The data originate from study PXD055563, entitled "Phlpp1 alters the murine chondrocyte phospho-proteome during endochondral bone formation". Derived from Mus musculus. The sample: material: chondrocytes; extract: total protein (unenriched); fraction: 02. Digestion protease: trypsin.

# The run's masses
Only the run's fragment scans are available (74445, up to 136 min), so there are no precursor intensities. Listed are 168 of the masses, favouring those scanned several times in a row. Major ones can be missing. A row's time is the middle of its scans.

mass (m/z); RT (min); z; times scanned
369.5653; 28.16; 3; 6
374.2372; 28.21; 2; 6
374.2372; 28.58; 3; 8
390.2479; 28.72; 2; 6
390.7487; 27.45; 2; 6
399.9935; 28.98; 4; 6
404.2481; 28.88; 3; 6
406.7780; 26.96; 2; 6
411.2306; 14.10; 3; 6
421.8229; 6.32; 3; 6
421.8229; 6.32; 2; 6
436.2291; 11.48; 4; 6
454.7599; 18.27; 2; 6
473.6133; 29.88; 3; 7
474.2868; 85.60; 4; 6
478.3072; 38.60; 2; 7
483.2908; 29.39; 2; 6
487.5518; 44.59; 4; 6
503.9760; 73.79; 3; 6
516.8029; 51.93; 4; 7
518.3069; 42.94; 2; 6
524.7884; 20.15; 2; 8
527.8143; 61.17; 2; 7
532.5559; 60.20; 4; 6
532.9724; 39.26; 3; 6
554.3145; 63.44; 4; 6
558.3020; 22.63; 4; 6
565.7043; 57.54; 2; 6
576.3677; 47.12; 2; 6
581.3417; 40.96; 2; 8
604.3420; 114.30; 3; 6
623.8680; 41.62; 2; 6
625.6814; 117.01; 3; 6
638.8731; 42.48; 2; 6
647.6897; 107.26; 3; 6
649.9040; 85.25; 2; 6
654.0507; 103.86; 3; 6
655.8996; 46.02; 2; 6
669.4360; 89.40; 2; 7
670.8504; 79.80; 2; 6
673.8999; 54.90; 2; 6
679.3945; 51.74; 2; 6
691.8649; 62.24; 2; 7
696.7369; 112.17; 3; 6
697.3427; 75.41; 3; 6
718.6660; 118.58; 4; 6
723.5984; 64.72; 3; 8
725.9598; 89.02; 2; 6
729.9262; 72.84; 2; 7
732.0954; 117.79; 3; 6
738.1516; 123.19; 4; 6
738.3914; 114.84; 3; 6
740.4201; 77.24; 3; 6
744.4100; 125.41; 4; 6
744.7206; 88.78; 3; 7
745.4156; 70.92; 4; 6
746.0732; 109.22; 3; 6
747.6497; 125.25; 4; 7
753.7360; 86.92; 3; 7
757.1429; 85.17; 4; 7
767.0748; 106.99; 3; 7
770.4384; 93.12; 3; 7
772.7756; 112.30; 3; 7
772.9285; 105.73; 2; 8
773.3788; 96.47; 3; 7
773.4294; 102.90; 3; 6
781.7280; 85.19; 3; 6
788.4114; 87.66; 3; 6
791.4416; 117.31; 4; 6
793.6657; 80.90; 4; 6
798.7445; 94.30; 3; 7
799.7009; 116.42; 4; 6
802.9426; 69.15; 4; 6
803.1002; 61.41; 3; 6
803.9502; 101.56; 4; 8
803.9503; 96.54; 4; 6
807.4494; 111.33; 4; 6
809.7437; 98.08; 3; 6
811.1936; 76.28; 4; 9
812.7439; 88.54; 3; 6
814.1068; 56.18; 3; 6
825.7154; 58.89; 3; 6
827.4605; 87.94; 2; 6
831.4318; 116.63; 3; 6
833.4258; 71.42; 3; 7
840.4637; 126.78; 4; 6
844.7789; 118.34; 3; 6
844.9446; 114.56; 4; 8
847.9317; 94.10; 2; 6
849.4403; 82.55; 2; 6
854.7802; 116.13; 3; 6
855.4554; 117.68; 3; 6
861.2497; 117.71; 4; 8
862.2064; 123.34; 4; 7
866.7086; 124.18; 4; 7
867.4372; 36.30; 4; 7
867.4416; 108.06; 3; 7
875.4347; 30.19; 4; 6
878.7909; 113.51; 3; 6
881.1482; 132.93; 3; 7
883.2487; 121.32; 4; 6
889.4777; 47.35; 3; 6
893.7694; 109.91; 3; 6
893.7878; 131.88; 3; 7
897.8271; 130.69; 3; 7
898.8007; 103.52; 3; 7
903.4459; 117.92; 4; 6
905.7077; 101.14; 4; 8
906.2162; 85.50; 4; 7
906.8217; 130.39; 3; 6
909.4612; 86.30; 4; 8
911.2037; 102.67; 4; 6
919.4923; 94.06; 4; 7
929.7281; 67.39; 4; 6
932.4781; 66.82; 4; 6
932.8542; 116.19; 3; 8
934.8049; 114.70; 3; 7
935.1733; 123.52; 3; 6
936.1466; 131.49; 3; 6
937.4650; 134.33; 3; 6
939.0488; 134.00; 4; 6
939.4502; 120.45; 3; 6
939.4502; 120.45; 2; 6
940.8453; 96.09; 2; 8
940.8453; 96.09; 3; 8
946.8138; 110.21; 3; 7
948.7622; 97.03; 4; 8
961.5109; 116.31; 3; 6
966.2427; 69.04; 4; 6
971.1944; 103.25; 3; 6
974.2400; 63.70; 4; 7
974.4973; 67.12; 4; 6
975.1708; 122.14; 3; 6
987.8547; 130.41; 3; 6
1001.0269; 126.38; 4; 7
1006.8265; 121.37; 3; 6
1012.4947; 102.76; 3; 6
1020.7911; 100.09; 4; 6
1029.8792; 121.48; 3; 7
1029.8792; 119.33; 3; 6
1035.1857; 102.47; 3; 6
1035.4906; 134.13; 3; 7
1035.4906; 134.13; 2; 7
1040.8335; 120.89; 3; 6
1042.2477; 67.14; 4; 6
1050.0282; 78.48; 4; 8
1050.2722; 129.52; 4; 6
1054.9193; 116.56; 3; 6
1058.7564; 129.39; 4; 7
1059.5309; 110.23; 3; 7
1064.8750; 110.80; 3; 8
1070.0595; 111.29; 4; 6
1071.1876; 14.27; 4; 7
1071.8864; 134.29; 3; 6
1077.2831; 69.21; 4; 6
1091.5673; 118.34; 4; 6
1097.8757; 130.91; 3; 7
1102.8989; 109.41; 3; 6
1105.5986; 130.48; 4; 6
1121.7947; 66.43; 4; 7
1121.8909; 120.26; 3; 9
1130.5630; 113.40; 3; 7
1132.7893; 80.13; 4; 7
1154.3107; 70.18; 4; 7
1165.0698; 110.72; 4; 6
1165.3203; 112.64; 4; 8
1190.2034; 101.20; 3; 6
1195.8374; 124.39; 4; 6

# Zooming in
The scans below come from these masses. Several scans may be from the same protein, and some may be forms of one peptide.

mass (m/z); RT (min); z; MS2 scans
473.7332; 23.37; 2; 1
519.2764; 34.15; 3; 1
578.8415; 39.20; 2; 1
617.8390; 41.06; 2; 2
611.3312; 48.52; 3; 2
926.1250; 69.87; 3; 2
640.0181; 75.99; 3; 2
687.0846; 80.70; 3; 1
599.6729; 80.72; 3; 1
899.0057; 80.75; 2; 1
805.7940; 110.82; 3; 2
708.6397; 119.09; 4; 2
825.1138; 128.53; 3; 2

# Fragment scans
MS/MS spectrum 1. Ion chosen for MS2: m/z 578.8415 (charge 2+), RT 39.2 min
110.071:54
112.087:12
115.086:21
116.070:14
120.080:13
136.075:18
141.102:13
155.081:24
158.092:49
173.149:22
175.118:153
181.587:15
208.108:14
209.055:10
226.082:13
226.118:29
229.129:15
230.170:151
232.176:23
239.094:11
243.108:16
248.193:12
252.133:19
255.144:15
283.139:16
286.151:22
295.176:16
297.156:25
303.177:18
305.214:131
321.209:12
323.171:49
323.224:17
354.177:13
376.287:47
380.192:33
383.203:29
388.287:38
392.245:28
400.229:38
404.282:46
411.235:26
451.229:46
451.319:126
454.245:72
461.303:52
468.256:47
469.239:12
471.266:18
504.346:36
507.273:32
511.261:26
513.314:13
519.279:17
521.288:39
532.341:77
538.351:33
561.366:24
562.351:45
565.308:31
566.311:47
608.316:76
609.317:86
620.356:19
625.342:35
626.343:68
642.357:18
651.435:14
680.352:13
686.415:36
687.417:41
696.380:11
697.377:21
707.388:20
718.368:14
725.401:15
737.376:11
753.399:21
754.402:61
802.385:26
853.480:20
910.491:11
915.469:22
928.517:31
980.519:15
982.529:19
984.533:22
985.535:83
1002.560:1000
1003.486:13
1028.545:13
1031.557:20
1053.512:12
ID: (+304.21)-VGAPGPAGAR [confident]
Protein: Collagen alpha-2(I) chain (Col1a2, Q01149)
Annotated peaks: imm. R-NH3 112.087 | y1-NH3 158.092 | y1 175.118 | int GAP 226.118 | y2-NH3 229.129 | int PGP 252.133 | int GAPG 283.139 | y3-NH3 286.151 | int PAGA 297.156 | y3 303.177 | cleaved tag 305.214 | int APGP 323.171 | a1 376.287 | int PGPAG 380.192 | b1 404.282 | int PGPAGA 451.229 | y5-NH3 454.245 | b2 461.303 | y5 471.266 | a3 504.346 | y6-NH3 511.261 | b3 532.341 | y7-NH3 608.316 | y7 625.342 | b5 686.415 | y8 696.380 | y9 753.399

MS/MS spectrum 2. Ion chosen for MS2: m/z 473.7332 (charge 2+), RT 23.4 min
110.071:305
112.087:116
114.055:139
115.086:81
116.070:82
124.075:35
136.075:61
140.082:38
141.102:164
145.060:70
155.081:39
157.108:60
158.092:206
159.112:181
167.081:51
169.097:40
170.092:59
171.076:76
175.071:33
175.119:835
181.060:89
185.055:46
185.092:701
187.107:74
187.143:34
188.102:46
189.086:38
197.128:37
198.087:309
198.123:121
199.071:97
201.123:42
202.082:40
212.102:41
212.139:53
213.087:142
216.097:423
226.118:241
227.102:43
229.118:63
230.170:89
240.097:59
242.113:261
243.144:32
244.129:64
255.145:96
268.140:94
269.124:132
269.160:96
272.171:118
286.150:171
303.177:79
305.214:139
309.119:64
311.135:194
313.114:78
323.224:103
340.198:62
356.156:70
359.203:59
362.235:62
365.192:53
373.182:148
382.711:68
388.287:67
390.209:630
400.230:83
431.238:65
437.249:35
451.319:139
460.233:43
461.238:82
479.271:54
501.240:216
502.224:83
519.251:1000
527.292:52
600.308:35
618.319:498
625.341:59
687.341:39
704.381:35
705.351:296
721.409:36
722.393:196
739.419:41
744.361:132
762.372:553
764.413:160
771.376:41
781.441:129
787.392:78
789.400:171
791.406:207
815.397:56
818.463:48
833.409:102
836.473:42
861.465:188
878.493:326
ID: (+42.01)-AAGSVESQR [confident]
Protein: DNA-directed RNA polymerase I subunit RPA43 (Polr1f, Q78WZ7)
Annotated peaks: imm. R-NH3 112.087 | b1 114.055 | int GS 145.060 | y1-H2O 157.108 | y1-NH3 158.092 | int SV-CO 159.112 | b2-H2O 167.081 | int SV-H2O 169.097 | y1 175.119 | b2 185.092 | int SV 187.107 | int SQ-CO 188.102 | int SQ-H2O 198.087 | int VE-CO 201.123 | int SQ 216.097 | int GSV-H2O 226.118 | int VE 229.118 | b3 242.113 | int GSV 244.129 | y2-NH3 286.150 | y2 303.177 | b4-H2O 311.135 | y3-NH3 373.182 | y3 390.209 | y4-H2O 501.240 | y4-NH3 502.224 | y4 519.251 | y5-H2O 600.308 | y5 618.319 | y6-H2O 687.341 | y6 705.351 | y7-H2O 744.361 | y7 762.372 | y8-H2O 815.397 | y8 833.409

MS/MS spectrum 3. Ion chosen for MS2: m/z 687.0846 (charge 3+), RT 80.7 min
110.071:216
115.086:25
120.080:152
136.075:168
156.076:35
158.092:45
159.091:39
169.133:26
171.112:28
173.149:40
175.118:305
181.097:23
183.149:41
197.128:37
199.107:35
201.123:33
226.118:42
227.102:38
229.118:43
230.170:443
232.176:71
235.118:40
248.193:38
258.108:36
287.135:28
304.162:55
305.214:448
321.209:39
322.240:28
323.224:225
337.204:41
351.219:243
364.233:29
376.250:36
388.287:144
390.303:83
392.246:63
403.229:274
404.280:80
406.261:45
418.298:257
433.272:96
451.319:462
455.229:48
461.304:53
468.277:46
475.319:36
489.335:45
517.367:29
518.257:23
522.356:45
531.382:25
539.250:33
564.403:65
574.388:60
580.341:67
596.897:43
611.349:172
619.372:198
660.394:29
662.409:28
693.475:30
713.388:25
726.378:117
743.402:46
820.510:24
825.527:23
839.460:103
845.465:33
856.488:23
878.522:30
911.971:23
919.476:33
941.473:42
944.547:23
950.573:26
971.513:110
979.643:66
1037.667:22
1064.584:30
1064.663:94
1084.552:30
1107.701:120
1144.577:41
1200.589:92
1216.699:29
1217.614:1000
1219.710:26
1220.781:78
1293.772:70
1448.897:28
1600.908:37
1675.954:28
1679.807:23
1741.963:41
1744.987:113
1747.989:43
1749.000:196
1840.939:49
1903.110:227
ID: (+304.21)-LK(+304.21)EQLLDC(+57.02)K(+304.21) [confident]
Protein: E3 SUMO-protein ligase RanBP2 (Ranbp2, Q9ERU9)
Annotated peaks: cleaved tag 305.214 | a1 390.303 | b1 418.298 | y1 451.319 | y2 611.349 | y3 726.378 | y4 839.460 | b3 979.643 | b4 1107.701 | b5 1220.781 | b7 1448.897

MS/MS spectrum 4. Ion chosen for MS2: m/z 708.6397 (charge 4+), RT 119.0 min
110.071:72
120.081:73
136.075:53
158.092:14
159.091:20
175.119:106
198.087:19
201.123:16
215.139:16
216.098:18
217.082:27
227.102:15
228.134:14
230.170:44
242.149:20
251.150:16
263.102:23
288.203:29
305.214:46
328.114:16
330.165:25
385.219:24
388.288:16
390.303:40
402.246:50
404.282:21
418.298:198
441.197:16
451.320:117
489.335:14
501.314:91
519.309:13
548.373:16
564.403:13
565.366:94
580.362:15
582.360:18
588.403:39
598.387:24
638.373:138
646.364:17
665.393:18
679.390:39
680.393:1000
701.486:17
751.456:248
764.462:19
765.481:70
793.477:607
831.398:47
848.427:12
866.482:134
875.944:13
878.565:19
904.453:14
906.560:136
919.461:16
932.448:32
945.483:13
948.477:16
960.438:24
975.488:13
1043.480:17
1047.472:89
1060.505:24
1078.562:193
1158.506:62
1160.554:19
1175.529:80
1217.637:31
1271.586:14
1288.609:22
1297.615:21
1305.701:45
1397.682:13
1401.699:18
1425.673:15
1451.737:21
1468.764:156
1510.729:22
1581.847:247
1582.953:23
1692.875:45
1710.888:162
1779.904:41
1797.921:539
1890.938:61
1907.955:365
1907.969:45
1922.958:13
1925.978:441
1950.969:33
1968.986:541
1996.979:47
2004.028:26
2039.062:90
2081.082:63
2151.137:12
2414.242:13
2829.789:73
ID: (+304.21)-LFDLIQSELYARPDDIHVNIR [confident]
Protein: E3 SUMO-protein ligase RanBP2 (Ranbp2, Q9ERU9)
Annotated peaks: imm. H 110.071 | imm. F 120.081 | imm. Y 136.075 | y1-NH3 158.092 | y1 175.119 | int QS-H2O 198.087 | int QS 216.098 | int SE 217.082 | int NI 228.134 | int IQ 242.149 | int IH 251.150 | int FD 263.102 | y2 288.203 | cleaved tag 305.214 | int PDD 328.114 | int SEL 330.165 | y3-NH3 385.219 | a1 390.303 | y3 402.246 | b1 418.298 | int PDDI 441.197 | y4 501.314 | b2 565.366 | y5 638.373 | b3 680.393 | y6 751.456 | a4 765.481 | b4 793.477 | y7 866.482 | a5 878.565 | b5 906.560 | y9 1078.562 | y10-NH3 1217.637 | y11 1305.701 | y12-NH3 1451.737 | y12 1468.764 | y13 1581.847 | y14-H2O 1692.875 | y14 1710.888 | y15-H2O 1779.904 | y15 1797.921 | y16-H2O 1907.969 | y16 1925.978 | y17 2039.062 | b15 2081.082 | y20 2414.242

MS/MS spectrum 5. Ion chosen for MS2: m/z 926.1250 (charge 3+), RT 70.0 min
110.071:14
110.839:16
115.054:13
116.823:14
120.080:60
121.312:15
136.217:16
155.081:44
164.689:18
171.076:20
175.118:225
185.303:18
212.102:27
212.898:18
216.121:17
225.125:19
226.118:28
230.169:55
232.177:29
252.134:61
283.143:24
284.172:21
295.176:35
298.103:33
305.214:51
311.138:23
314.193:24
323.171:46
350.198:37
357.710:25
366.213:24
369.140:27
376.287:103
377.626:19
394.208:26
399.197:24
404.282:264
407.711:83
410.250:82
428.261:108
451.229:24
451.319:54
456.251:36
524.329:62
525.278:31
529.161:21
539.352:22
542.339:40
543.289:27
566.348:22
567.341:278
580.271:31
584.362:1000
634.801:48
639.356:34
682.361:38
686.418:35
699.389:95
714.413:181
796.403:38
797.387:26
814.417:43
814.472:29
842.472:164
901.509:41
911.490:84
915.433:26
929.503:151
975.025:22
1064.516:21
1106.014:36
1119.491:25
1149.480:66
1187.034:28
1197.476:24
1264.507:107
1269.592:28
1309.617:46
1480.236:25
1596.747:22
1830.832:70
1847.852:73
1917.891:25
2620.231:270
ID: (+304.21)-VYFQSPPGAAGEGPGGADDDGPVRR [probable]
Protein: Protein phosphatase 1 regulatory subunit 14B (Ppp1r14b, Q62084)
Annotated peaks: imm. F 120.080 | int PG 155.081 | y1 175.118 | int GPG 212.102 | int PGA 226.118 | int PPG 252.134 | int YF-CO 283.143 | y5-NH3++ 284.172 | cleaved tag 305.214 | int YF 311.138 | y2-NH3 314.193 | int PPGA 323.171 | y6++ 350.198 | a1 376.287 | int PPGAA 394.208 | y7-NH3++ 399.197 | b1 404.282 | y7++ 407.711 | int GPVR 410.250 | int PPGAAG 451.229 | a2 539.352 | b2 567.341 | y5 584.362 | y13++ 634.801 | y6-NH3 682.361 | a3 686.418 | y6 699.389 | b3 714.413 | y7-H2O 796.403 | y7-NH3 797.387 | y7 814.417 | a4 814.472 | b4 842.472 | a5 901.509 | b5-H2O 911.490 | y20-H2O++ 915.433 | b5 929.503 | y24++ 1187.034 | y17 1596.747 | y20-NH3 1830.832 | y20 1847.852

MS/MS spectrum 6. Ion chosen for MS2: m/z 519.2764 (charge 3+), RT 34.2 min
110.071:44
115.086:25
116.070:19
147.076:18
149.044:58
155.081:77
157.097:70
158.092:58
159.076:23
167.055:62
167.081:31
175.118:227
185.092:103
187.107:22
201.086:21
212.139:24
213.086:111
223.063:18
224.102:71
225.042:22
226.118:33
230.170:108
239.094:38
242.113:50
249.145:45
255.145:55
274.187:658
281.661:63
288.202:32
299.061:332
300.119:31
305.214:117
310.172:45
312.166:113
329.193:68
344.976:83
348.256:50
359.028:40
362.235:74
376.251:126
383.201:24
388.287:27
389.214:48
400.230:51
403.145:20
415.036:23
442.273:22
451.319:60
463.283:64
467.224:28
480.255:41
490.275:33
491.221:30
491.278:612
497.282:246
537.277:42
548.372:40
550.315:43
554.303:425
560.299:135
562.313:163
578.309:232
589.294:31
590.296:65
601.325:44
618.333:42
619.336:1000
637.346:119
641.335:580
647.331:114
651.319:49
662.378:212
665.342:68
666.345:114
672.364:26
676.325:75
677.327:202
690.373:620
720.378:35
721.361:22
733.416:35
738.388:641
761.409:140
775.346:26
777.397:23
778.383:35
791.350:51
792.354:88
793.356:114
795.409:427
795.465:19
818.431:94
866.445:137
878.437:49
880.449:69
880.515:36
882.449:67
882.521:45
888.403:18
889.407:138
ID: (+304.21)-GEAGAAGPSGPAGPR [confident]
Protein: Collagen alpha-2(I) chain (Col1a2, Q01149)
Annotated peaks: int GP 155.081 | int PS-CO 157.097 | y1-NH3 158.092 | int PS-H2O 167.081 | y1 175.118 | int PS 185.092 | int EA 201.086 | int GPS-H2O 224.102 | int AGP 226.118 | int GPS 242.113 | y5++ 249.145 | y2-NH3 255.145 | cleaved tag 305.214 | y3-NH3 312.166 | y3 329.193 | b1 362.235 | y4-NH3 383.201 | y4 400.230 | a2 463.283 | int PSGPAG 467.224 | y5-NH3 480.255 | b2 491.278 | y5 497.282 | y6-NH3 537.277 | y6 554.303 | b3 562.313 | b4-H2O 601.325 | b4 619.336 | y7 641.335 | a5 662.378 | b5-H2O 672.364 | b5 690.373 | y8-H2O 720.378 | y8-NH3 721.361 | a6 733.416 | y8 738.388 | b6 761.409 | y9-H2O 777.397 | y9-NH3 778.383 | y9 795.409 | b7 818.431 | y10 866.445

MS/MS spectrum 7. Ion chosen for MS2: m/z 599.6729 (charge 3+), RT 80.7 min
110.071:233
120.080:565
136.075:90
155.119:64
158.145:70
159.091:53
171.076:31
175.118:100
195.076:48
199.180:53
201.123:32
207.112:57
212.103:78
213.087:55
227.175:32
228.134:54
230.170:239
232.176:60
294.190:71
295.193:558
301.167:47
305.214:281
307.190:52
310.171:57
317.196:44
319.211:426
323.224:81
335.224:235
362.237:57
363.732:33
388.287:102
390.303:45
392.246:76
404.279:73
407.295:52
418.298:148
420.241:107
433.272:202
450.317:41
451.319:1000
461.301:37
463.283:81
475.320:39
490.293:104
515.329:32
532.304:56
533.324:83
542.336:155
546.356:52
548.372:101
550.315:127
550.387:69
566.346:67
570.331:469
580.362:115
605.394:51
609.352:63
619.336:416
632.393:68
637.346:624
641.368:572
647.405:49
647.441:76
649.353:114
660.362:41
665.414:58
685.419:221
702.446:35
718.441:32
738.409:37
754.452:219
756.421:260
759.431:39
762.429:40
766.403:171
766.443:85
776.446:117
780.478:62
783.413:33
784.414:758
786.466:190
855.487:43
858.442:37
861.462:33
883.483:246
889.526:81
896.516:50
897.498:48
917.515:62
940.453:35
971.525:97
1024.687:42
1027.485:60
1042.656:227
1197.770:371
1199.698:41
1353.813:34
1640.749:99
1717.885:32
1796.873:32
ID: (+304.21)-SASSFVQTSFK(+304.21) [confident]
Protein: E3 SUMO-protein ligase RanBP2 (Ranbp2, Q9ERU9)
Annotated peaks: imm. F 120.080 | cleaved tag 305.214 | b1 392.246 | y1 451.319 | b2 463.283 | b3-H2O 532.304 | b3 550.315 | a4 609.352 | b4-H2O 619.336 | b4 637.346 | y3 685.419 | a5 756.421 | b5-H2O 766.403 | b5 784.414 | y4 786.466 | a6 855.487 | b6 883.483 | y5-H2O 896.516 | y5-NH3 897.498

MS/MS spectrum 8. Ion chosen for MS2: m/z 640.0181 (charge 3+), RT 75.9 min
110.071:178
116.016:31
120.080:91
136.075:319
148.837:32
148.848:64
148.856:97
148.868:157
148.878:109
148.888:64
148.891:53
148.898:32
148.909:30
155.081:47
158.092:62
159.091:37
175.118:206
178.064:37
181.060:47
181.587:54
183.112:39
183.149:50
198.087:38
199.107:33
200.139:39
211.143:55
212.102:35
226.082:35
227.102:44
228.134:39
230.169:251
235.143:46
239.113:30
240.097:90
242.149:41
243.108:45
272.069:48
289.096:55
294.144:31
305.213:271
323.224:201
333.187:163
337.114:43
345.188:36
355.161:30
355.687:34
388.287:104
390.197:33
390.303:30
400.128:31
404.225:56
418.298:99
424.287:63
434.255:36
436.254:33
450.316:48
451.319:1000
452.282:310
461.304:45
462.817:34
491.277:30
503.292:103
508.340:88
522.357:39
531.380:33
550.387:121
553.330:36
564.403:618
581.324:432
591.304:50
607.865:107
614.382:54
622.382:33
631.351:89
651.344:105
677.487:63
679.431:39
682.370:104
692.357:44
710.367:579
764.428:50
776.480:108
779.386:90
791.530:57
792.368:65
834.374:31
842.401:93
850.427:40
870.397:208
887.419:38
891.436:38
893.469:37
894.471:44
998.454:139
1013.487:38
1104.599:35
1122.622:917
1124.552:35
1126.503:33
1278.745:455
ID: (+304.21)-FEEC(+57.02)QQNIIK(+304.21) as its M+1 isotope [confident]
Protein: E3 SUMO-protein ligase RanBP2 (Ranbp2, Q9ERU9)
Annotated peaks: imm. F 120.080 | cleaved tag 305.213 | a1 424.287 | y1 451.319 | b1 452.282 | a2 553.330 | y2 564.403 | b2 581.324 | y3 677.487 | a3 682.370 | b3-H2O 692.357 | b3 710.367 | y4 791.530 | a4 842.401 | b4 870.397 | b5 998.454 | b6 1126.503

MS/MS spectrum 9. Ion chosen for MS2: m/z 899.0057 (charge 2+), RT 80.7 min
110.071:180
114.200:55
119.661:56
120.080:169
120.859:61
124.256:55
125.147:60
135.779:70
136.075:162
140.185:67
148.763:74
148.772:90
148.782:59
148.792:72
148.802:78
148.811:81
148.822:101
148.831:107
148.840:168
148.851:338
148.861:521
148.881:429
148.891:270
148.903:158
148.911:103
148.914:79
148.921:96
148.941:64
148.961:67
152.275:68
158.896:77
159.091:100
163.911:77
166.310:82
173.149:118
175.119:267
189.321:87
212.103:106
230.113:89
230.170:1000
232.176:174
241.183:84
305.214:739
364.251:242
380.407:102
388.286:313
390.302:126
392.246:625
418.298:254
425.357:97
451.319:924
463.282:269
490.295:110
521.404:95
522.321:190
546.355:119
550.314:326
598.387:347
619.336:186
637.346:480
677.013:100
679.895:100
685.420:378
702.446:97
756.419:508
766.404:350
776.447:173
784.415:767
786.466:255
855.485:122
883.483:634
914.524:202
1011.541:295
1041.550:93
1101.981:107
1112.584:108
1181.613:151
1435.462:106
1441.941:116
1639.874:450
The same neutral mass as scan 7, in a different charge state and at about the same time. The peaks in common include that scan's b2, b3, b4, b5, b6, y1, y3 and y4.
ID: (+304.21)-SASSFVQTSFK(+304.21) [confident]
Protein: E3 SUMO-protein ligase RanBP2 (Ranbp2, Q9ERU9)
Annotated peaks: imm. F 120.080 | int QT-H2O 212.103 | int QT 230.113 | cleaved tag 305.214 | a1 364.251 | b1 392.246 | y1 451.319 | b2 463.282 | a3 522.321 | b3 550.314 | y2 598.387 | b4-H2O 619.336 | b4 637.346 | y3 685.420 | a5 756.419 | b5-H2O 766.404 | b5 784.415 | y4 786.466 | a6 855.485 | b6 883.483 | y5 914.524 | b7 1011.541 | b8 1112.584 | b9-H2O 1181.613

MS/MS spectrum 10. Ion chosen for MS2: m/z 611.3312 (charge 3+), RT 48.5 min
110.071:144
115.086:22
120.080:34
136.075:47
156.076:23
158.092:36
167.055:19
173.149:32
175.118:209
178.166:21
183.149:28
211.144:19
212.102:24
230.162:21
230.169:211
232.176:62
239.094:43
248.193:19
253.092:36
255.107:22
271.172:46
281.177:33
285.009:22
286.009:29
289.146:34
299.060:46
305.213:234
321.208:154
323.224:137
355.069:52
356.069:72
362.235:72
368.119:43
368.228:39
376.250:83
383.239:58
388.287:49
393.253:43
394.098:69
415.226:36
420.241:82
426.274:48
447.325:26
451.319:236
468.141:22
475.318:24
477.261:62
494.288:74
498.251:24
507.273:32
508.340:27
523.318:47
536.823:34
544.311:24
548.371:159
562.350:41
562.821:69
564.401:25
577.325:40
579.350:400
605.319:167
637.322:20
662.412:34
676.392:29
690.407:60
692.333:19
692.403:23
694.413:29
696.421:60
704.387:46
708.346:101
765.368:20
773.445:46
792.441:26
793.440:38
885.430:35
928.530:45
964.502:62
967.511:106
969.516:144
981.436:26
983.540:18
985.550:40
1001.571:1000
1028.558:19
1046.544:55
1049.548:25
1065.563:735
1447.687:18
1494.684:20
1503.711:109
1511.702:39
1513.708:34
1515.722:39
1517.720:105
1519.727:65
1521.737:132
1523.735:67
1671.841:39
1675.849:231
ID: (+304.21)-GGSSDGTDRFPK(+304.21) [probable]
Protein: Transcriptional regulator ATRX (Atrx, Q61687)
Annotated peaks: imm. F 120.080 | cleaved tag 305.213 | b1 362.235 | y4++ 426.274 | y1 451.319 | y2 548.371 | y7++ 562.821 | b5 708.346 | b6 765.368 | b8 981.436

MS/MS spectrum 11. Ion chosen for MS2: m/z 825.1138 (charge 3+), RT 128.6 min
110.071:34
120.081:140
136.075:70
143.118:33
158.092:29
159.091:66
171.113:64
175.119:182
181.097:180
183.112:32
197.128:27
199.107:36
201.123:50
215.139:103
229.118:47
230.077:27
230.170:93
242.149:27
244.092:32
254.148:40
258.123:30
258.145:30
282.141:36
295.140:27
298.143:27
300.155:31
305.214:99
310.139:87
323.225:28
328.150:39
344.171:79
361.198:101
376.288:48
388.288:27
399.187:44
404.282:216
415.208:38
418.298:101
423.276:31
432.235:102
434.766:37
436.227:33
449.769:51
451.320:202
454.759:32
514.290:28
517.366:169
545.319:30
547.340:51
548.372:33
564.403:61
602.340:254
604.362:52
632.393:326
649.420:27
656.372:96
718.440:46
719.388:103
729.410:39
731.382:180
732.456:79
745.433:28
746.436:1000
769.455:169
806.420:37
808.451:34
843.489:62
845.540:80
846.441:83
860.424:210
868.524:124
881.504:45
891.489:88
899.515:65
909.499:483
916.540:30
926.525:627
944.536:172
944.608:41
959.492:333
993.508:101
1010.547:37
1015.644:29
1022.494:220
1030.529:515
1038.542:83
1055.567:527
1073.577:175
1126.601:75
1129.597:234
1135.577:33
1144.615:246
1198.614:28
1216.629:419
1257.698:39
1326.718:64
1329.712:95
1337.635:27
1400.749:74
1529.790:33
ID: (+304.21)-VIDNPTEALSVAVEEGLAWR [confident]
Protein: Growth factor receptor-bound protein 14 (Grb14, Q9JLM9)
Annotated peaks: int VA-CO 143.118 | y1-NH3 158.092 | imm. W 159.091 | int VA 171.113 | y1 175.119 | int PT-H2O 181.097 | int LS-H2O 183.112 | int PT 199.107 | int LS 201.123 | int ID 229.118 | int DN 230.077 | int GLA 242.149 | int AW 258.123 | int SVA 258.145 | int AVE 300.155 | cleaved tag 305.214 | int PTE-H2O 310.139 | int PTE 328.150 | y2-NH3 344.171 | y2 361.198 | a1 376.288 | int PTEA 399.187 | b1 404.282 | y3-NH3 415.208 | y3 432.235 | b2 517.366 | y4 545.319 | y5 602.340 | b3 632.393 | a4 718.440 | b4-NH3 729.410 | y6 731.382 | b4 746.436 | b5 843.489 | y7 860.424 | a6 916.540 | b6-H2O 926.525 | b6 944.536 | y8 959.492 | y9 1030.529 | b7-H2O 1055.567 | b7 1073.577 | b8-H2O 1126.601 | y10 1129.597 | b8 1144.615 | y11-H2O 1198.614 | y11 1216.629 | b9 1257.698 | b10-H2O 1326.718 | y12 1329.712 | y13 1400.749 | y14 1529.790

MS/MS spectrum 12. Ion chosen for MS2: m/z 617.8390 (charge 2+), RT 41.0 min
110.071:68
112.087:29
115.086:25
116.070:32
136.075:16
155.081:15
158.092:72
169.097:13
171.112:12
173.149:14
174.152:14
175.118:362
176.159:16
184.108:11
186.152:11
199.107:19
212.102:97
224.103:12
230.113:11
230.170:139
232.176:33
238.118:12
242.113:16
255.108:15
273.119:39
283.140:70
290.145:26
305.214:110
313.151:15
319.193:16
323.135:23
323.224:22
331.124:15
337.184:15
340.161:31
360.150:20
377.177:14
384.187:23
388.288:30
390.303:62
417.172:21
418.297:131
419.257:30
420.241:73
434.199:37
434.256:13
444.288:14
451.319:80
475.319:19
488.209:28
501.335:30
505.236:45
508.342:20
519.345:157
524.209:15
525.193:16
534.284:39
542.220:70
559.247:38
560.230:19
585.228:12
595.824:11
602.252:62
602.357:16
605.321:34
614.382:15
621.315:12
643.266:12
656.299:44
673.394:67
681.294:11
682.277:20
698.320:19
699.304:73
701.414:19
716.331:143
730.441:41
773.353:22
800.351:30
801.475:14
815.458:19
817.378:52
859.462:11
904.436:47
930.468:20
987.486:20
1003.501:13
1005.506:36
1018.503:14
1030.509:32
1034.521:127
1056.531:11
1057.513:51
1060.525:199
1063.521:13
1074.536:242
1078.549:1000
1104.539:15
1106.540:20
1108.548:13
ID: (+304.21)-LTPNAGSDR [confident]
Protein: E3 SUMO-protein ligase RanBP2 (Ranbp2, Q9ERU9)
Annotated peaks: imm. R-NH3 112.087 | y1-NH3 158.092 | y1 175.118 | y2-NH3 273.119 | int PNA 283.140 | y2 290.145 | cleaved tag 305.214 | int TPN 313.151 | int AGSD 331.124 | int PNAG 340.161 | y3-NH3 360.150 | y3 377.177 | int TPNA 384.187 | a1 390.303 | y4-NH3 417.172 | b1 418.297 | y4 434.199 | y5-NH3 488.209 | b2-H2O 501.335 | y5 505.236 | b2 519.345 | int PNAGSD 542.220 | y6-NH3 602.252 | y7-H2O 698.320 | y7-NH3 699.304 | y7 716.331 | b4 730.441 | y8-NH3 800.351 | b5 801.475 | y8 817.378

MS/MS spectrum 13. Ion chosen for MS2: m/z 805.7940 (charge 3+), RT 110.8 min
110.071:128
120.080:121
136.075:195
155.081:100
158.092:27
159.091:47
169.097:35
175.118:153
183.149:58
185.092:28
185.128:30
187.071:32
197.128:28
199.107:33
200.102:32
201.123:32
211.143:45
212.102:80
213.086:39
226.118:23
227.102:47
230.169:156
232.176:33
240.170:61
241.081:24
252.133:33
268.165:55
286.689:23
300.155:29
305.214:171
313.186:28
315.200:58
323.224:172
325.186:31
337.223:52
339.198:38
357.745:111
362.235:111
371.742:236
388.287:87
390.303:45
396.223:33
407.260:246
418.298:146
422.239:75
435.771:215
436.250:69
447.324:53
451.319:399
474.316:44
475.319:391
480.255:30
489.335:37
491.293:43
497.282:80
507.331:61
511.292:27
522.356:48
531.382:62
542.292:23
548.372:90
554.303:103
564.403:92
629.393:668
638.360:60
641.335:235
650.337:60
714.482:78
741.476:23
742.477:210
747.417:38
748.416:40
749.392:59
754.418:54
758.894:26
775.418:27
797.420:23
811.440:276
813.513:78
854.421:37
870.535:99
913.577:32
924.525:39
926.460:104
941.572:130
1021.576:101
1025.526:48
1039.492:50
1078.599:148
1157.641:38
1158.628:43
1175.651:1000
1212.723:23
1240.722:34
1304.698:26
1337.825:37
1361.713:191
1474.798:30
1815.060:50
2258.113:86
ID: (+304.21)-GLPGIAGALGEPGPLGISGPPGAR [confident]
Protein: Collagen alpha-2(I) chain (Col1a2, Q01149)
Annotated peaks: int PG 155.081 | y1-NH3 158.092 | y1 175.118 | int LP-CO 183.149 | int IA 185.128 | int GE 187.071 | int EP-CO 199.107 | int AGA 200.102 | int IS 201.123 | int LP 211.143 | int PGA 226.118 | int EP 227.102 | int PGP 252.133 | int LPG 268.165 | int LGE 300.155 | cleaved tag 305.214 | int IAGA 313.186 | int GPLG 325.186 | b1 362.235 | int PGIAG 396.223 | int PGPLG 422.239 | a2 447.324 | b2 475.319 | y5-NH3 480.255 | y5 497.282 | y11++ 511.292 | y6 554.303 | b4 629.393 | y7 641.335 | a5 714.482 | b5 742.477 | y8 754.418 | y9 811.440 | b6 813.513 | b7 870.535 | a8 913.577 | y10 924.525 | b8 941.572 | y11 1021.576 | y12 1078.599 | y13-H2O 1157.641 | y13-NH3 1158.628 | y13 1175.651 | a11 1212.723 | b11 1240.722 | y14 1304.698 | y15 1361.713 | y16 1474.798

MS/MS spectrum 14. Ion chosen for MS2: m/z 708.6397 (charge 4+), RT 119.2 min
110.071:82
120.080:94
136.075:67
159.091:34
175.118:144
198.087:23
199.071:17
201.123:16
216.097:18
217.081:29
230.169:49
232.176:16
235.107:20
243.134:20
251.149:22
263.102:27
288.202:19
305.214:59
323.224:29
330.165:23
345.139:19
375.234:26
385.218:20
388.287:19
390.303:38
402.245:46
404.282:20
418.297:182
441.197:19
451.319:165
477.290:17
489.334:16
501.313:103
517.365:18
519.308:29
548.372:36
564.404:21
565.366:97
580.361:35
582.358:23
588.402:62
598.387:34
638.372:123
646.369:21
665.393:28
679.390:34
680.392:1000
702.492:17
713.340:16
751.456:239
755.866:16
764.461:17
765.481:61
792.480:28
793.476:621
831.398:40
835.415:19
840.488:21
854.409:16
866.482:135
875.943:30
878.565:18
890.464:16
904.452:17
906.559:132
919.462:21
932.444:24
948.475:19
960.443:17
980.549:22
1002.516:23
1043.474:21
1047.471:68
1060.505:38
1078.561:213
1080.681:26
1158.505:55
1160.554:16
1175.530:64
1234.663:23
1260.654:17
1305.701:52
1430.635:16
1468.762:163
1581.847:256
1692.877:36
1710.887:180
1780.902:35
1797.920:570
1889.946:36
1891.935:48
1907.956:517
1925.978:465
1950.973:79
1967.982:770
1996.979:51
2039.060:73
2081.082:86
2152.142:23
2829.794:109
Same precursor as scan 4 and at about the same time. The peaks in common include scan 4's y9, y11, y12, y13, y14, y15, y16 and y17.
ID: (+304.21)-LFDLIQSELYARPDDIHVNIR [confident]
Protein: E3 SUMO-protein ligase RanBP2 (Ranbp2, Q9ERU9)
Annotated peaks: imm. H 110.071 | imm. F 120.080 | imm. Y 136.075 | y1 175.118 | int QS-H2O 198.087 | int SE-H2O 199.071 | int QS 216.097 | int SE 217.081 | int YA 235.107 | int EL 243.134 | int IH 251.149 | int FD 263.102 | y2 288.202 | cleaved tag 305.214 | int SEL 330.165 | int QSE 345.139 | y3-NH3 385.218 | a1 390.303 | y3 402.245 | b1 418.297 | int PDDI 441.197 | y4 501.313 | b2 565.366 | y5 638.372 | b3 680.392 | y6 751.456 | a4 765.481 | b4 793.476 | y7 866.482 | a5 878.565 | y15-H2O++ 890.464 | b5 906.559 | y9 1078.561 | y10 1234.663 | y11 1305.701 | y12 1468.762 | y13 1581.847 | y14-H2O 1692.877 | y14 1710.887 | y15-NH3 1780.902 | y15 1797.920 | y16-H2O 1907.956 | y16 1925.978 | y17 2039.060 | b15 2081.082 | y18 2152.142

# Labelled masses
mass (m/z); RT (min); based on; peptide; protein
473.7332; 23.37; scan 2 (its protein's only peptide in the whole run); (+42.01)-AAGSVESQR; Polr1f (rests on one peptide)
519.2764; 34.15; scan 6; (+304.21)-GEAGAAGPSGPAGPR; Col1a2
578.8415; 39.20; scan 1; (+304.21)-VGAPGPAGAR; Col1a2
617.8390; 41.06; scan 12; (+304.21)-LTPNAGSDR; Ranbp2
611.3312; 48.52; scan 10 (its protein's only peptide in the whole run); (+304.21)-GGSSDGTDRFPK(+304.21); Atrx (rests on one peptide)
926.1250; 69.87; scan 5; (+304.21)-VYFQSPPGAAGEGPGGADDDGPVRR; Ppp1r14b
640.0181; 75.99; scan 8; (+304.21)-FEEC(+57.02)QQNIIK(+304.21) as its M+1 isotope; Ranbp2
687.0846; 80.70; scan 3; (+304.21)-LK(+304.21)EQLLDC(+57.02)K(+304.21); Ranbp2
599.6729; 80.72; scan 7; (+304.21)-SASSFVQTSFK(+304.21); Ranbp2
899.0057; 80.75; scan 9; (+304.21)-SASSFVQTSFK(+304.21); Ranbp2
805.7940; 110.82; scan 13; (+304.21)-GLPGIAGALGEPGPLGISGPPGAR; Col1a2
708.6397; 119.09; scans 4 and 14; (+304.21)-LFDLIQSELYARPDDIHVNIR; Ranbp2
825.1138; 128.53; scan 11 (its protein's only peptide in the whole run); (+304.21)-VIDNPTEALSVAVEEGLAWR; Grb14 (rests on one peptide)

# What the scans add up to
- Scans 1, 6 and 13: 3 peptides of Collagen alpha-2(I) chain (Col1a2, Q01149). These scans cover residues 231-240, 700-714 and 889-912 of its 1372 residues.
- Scans 3, 4, 7, 8, 9, 12 and 14: 5 peptides of E3 SUMO-protein ligase RanBP2 (Ranbp2, Q9ERU9). These scans cover residues 134-142, 150-170, 1248-1256, 1438-1448 and 2866-2875 of its 3053 residues.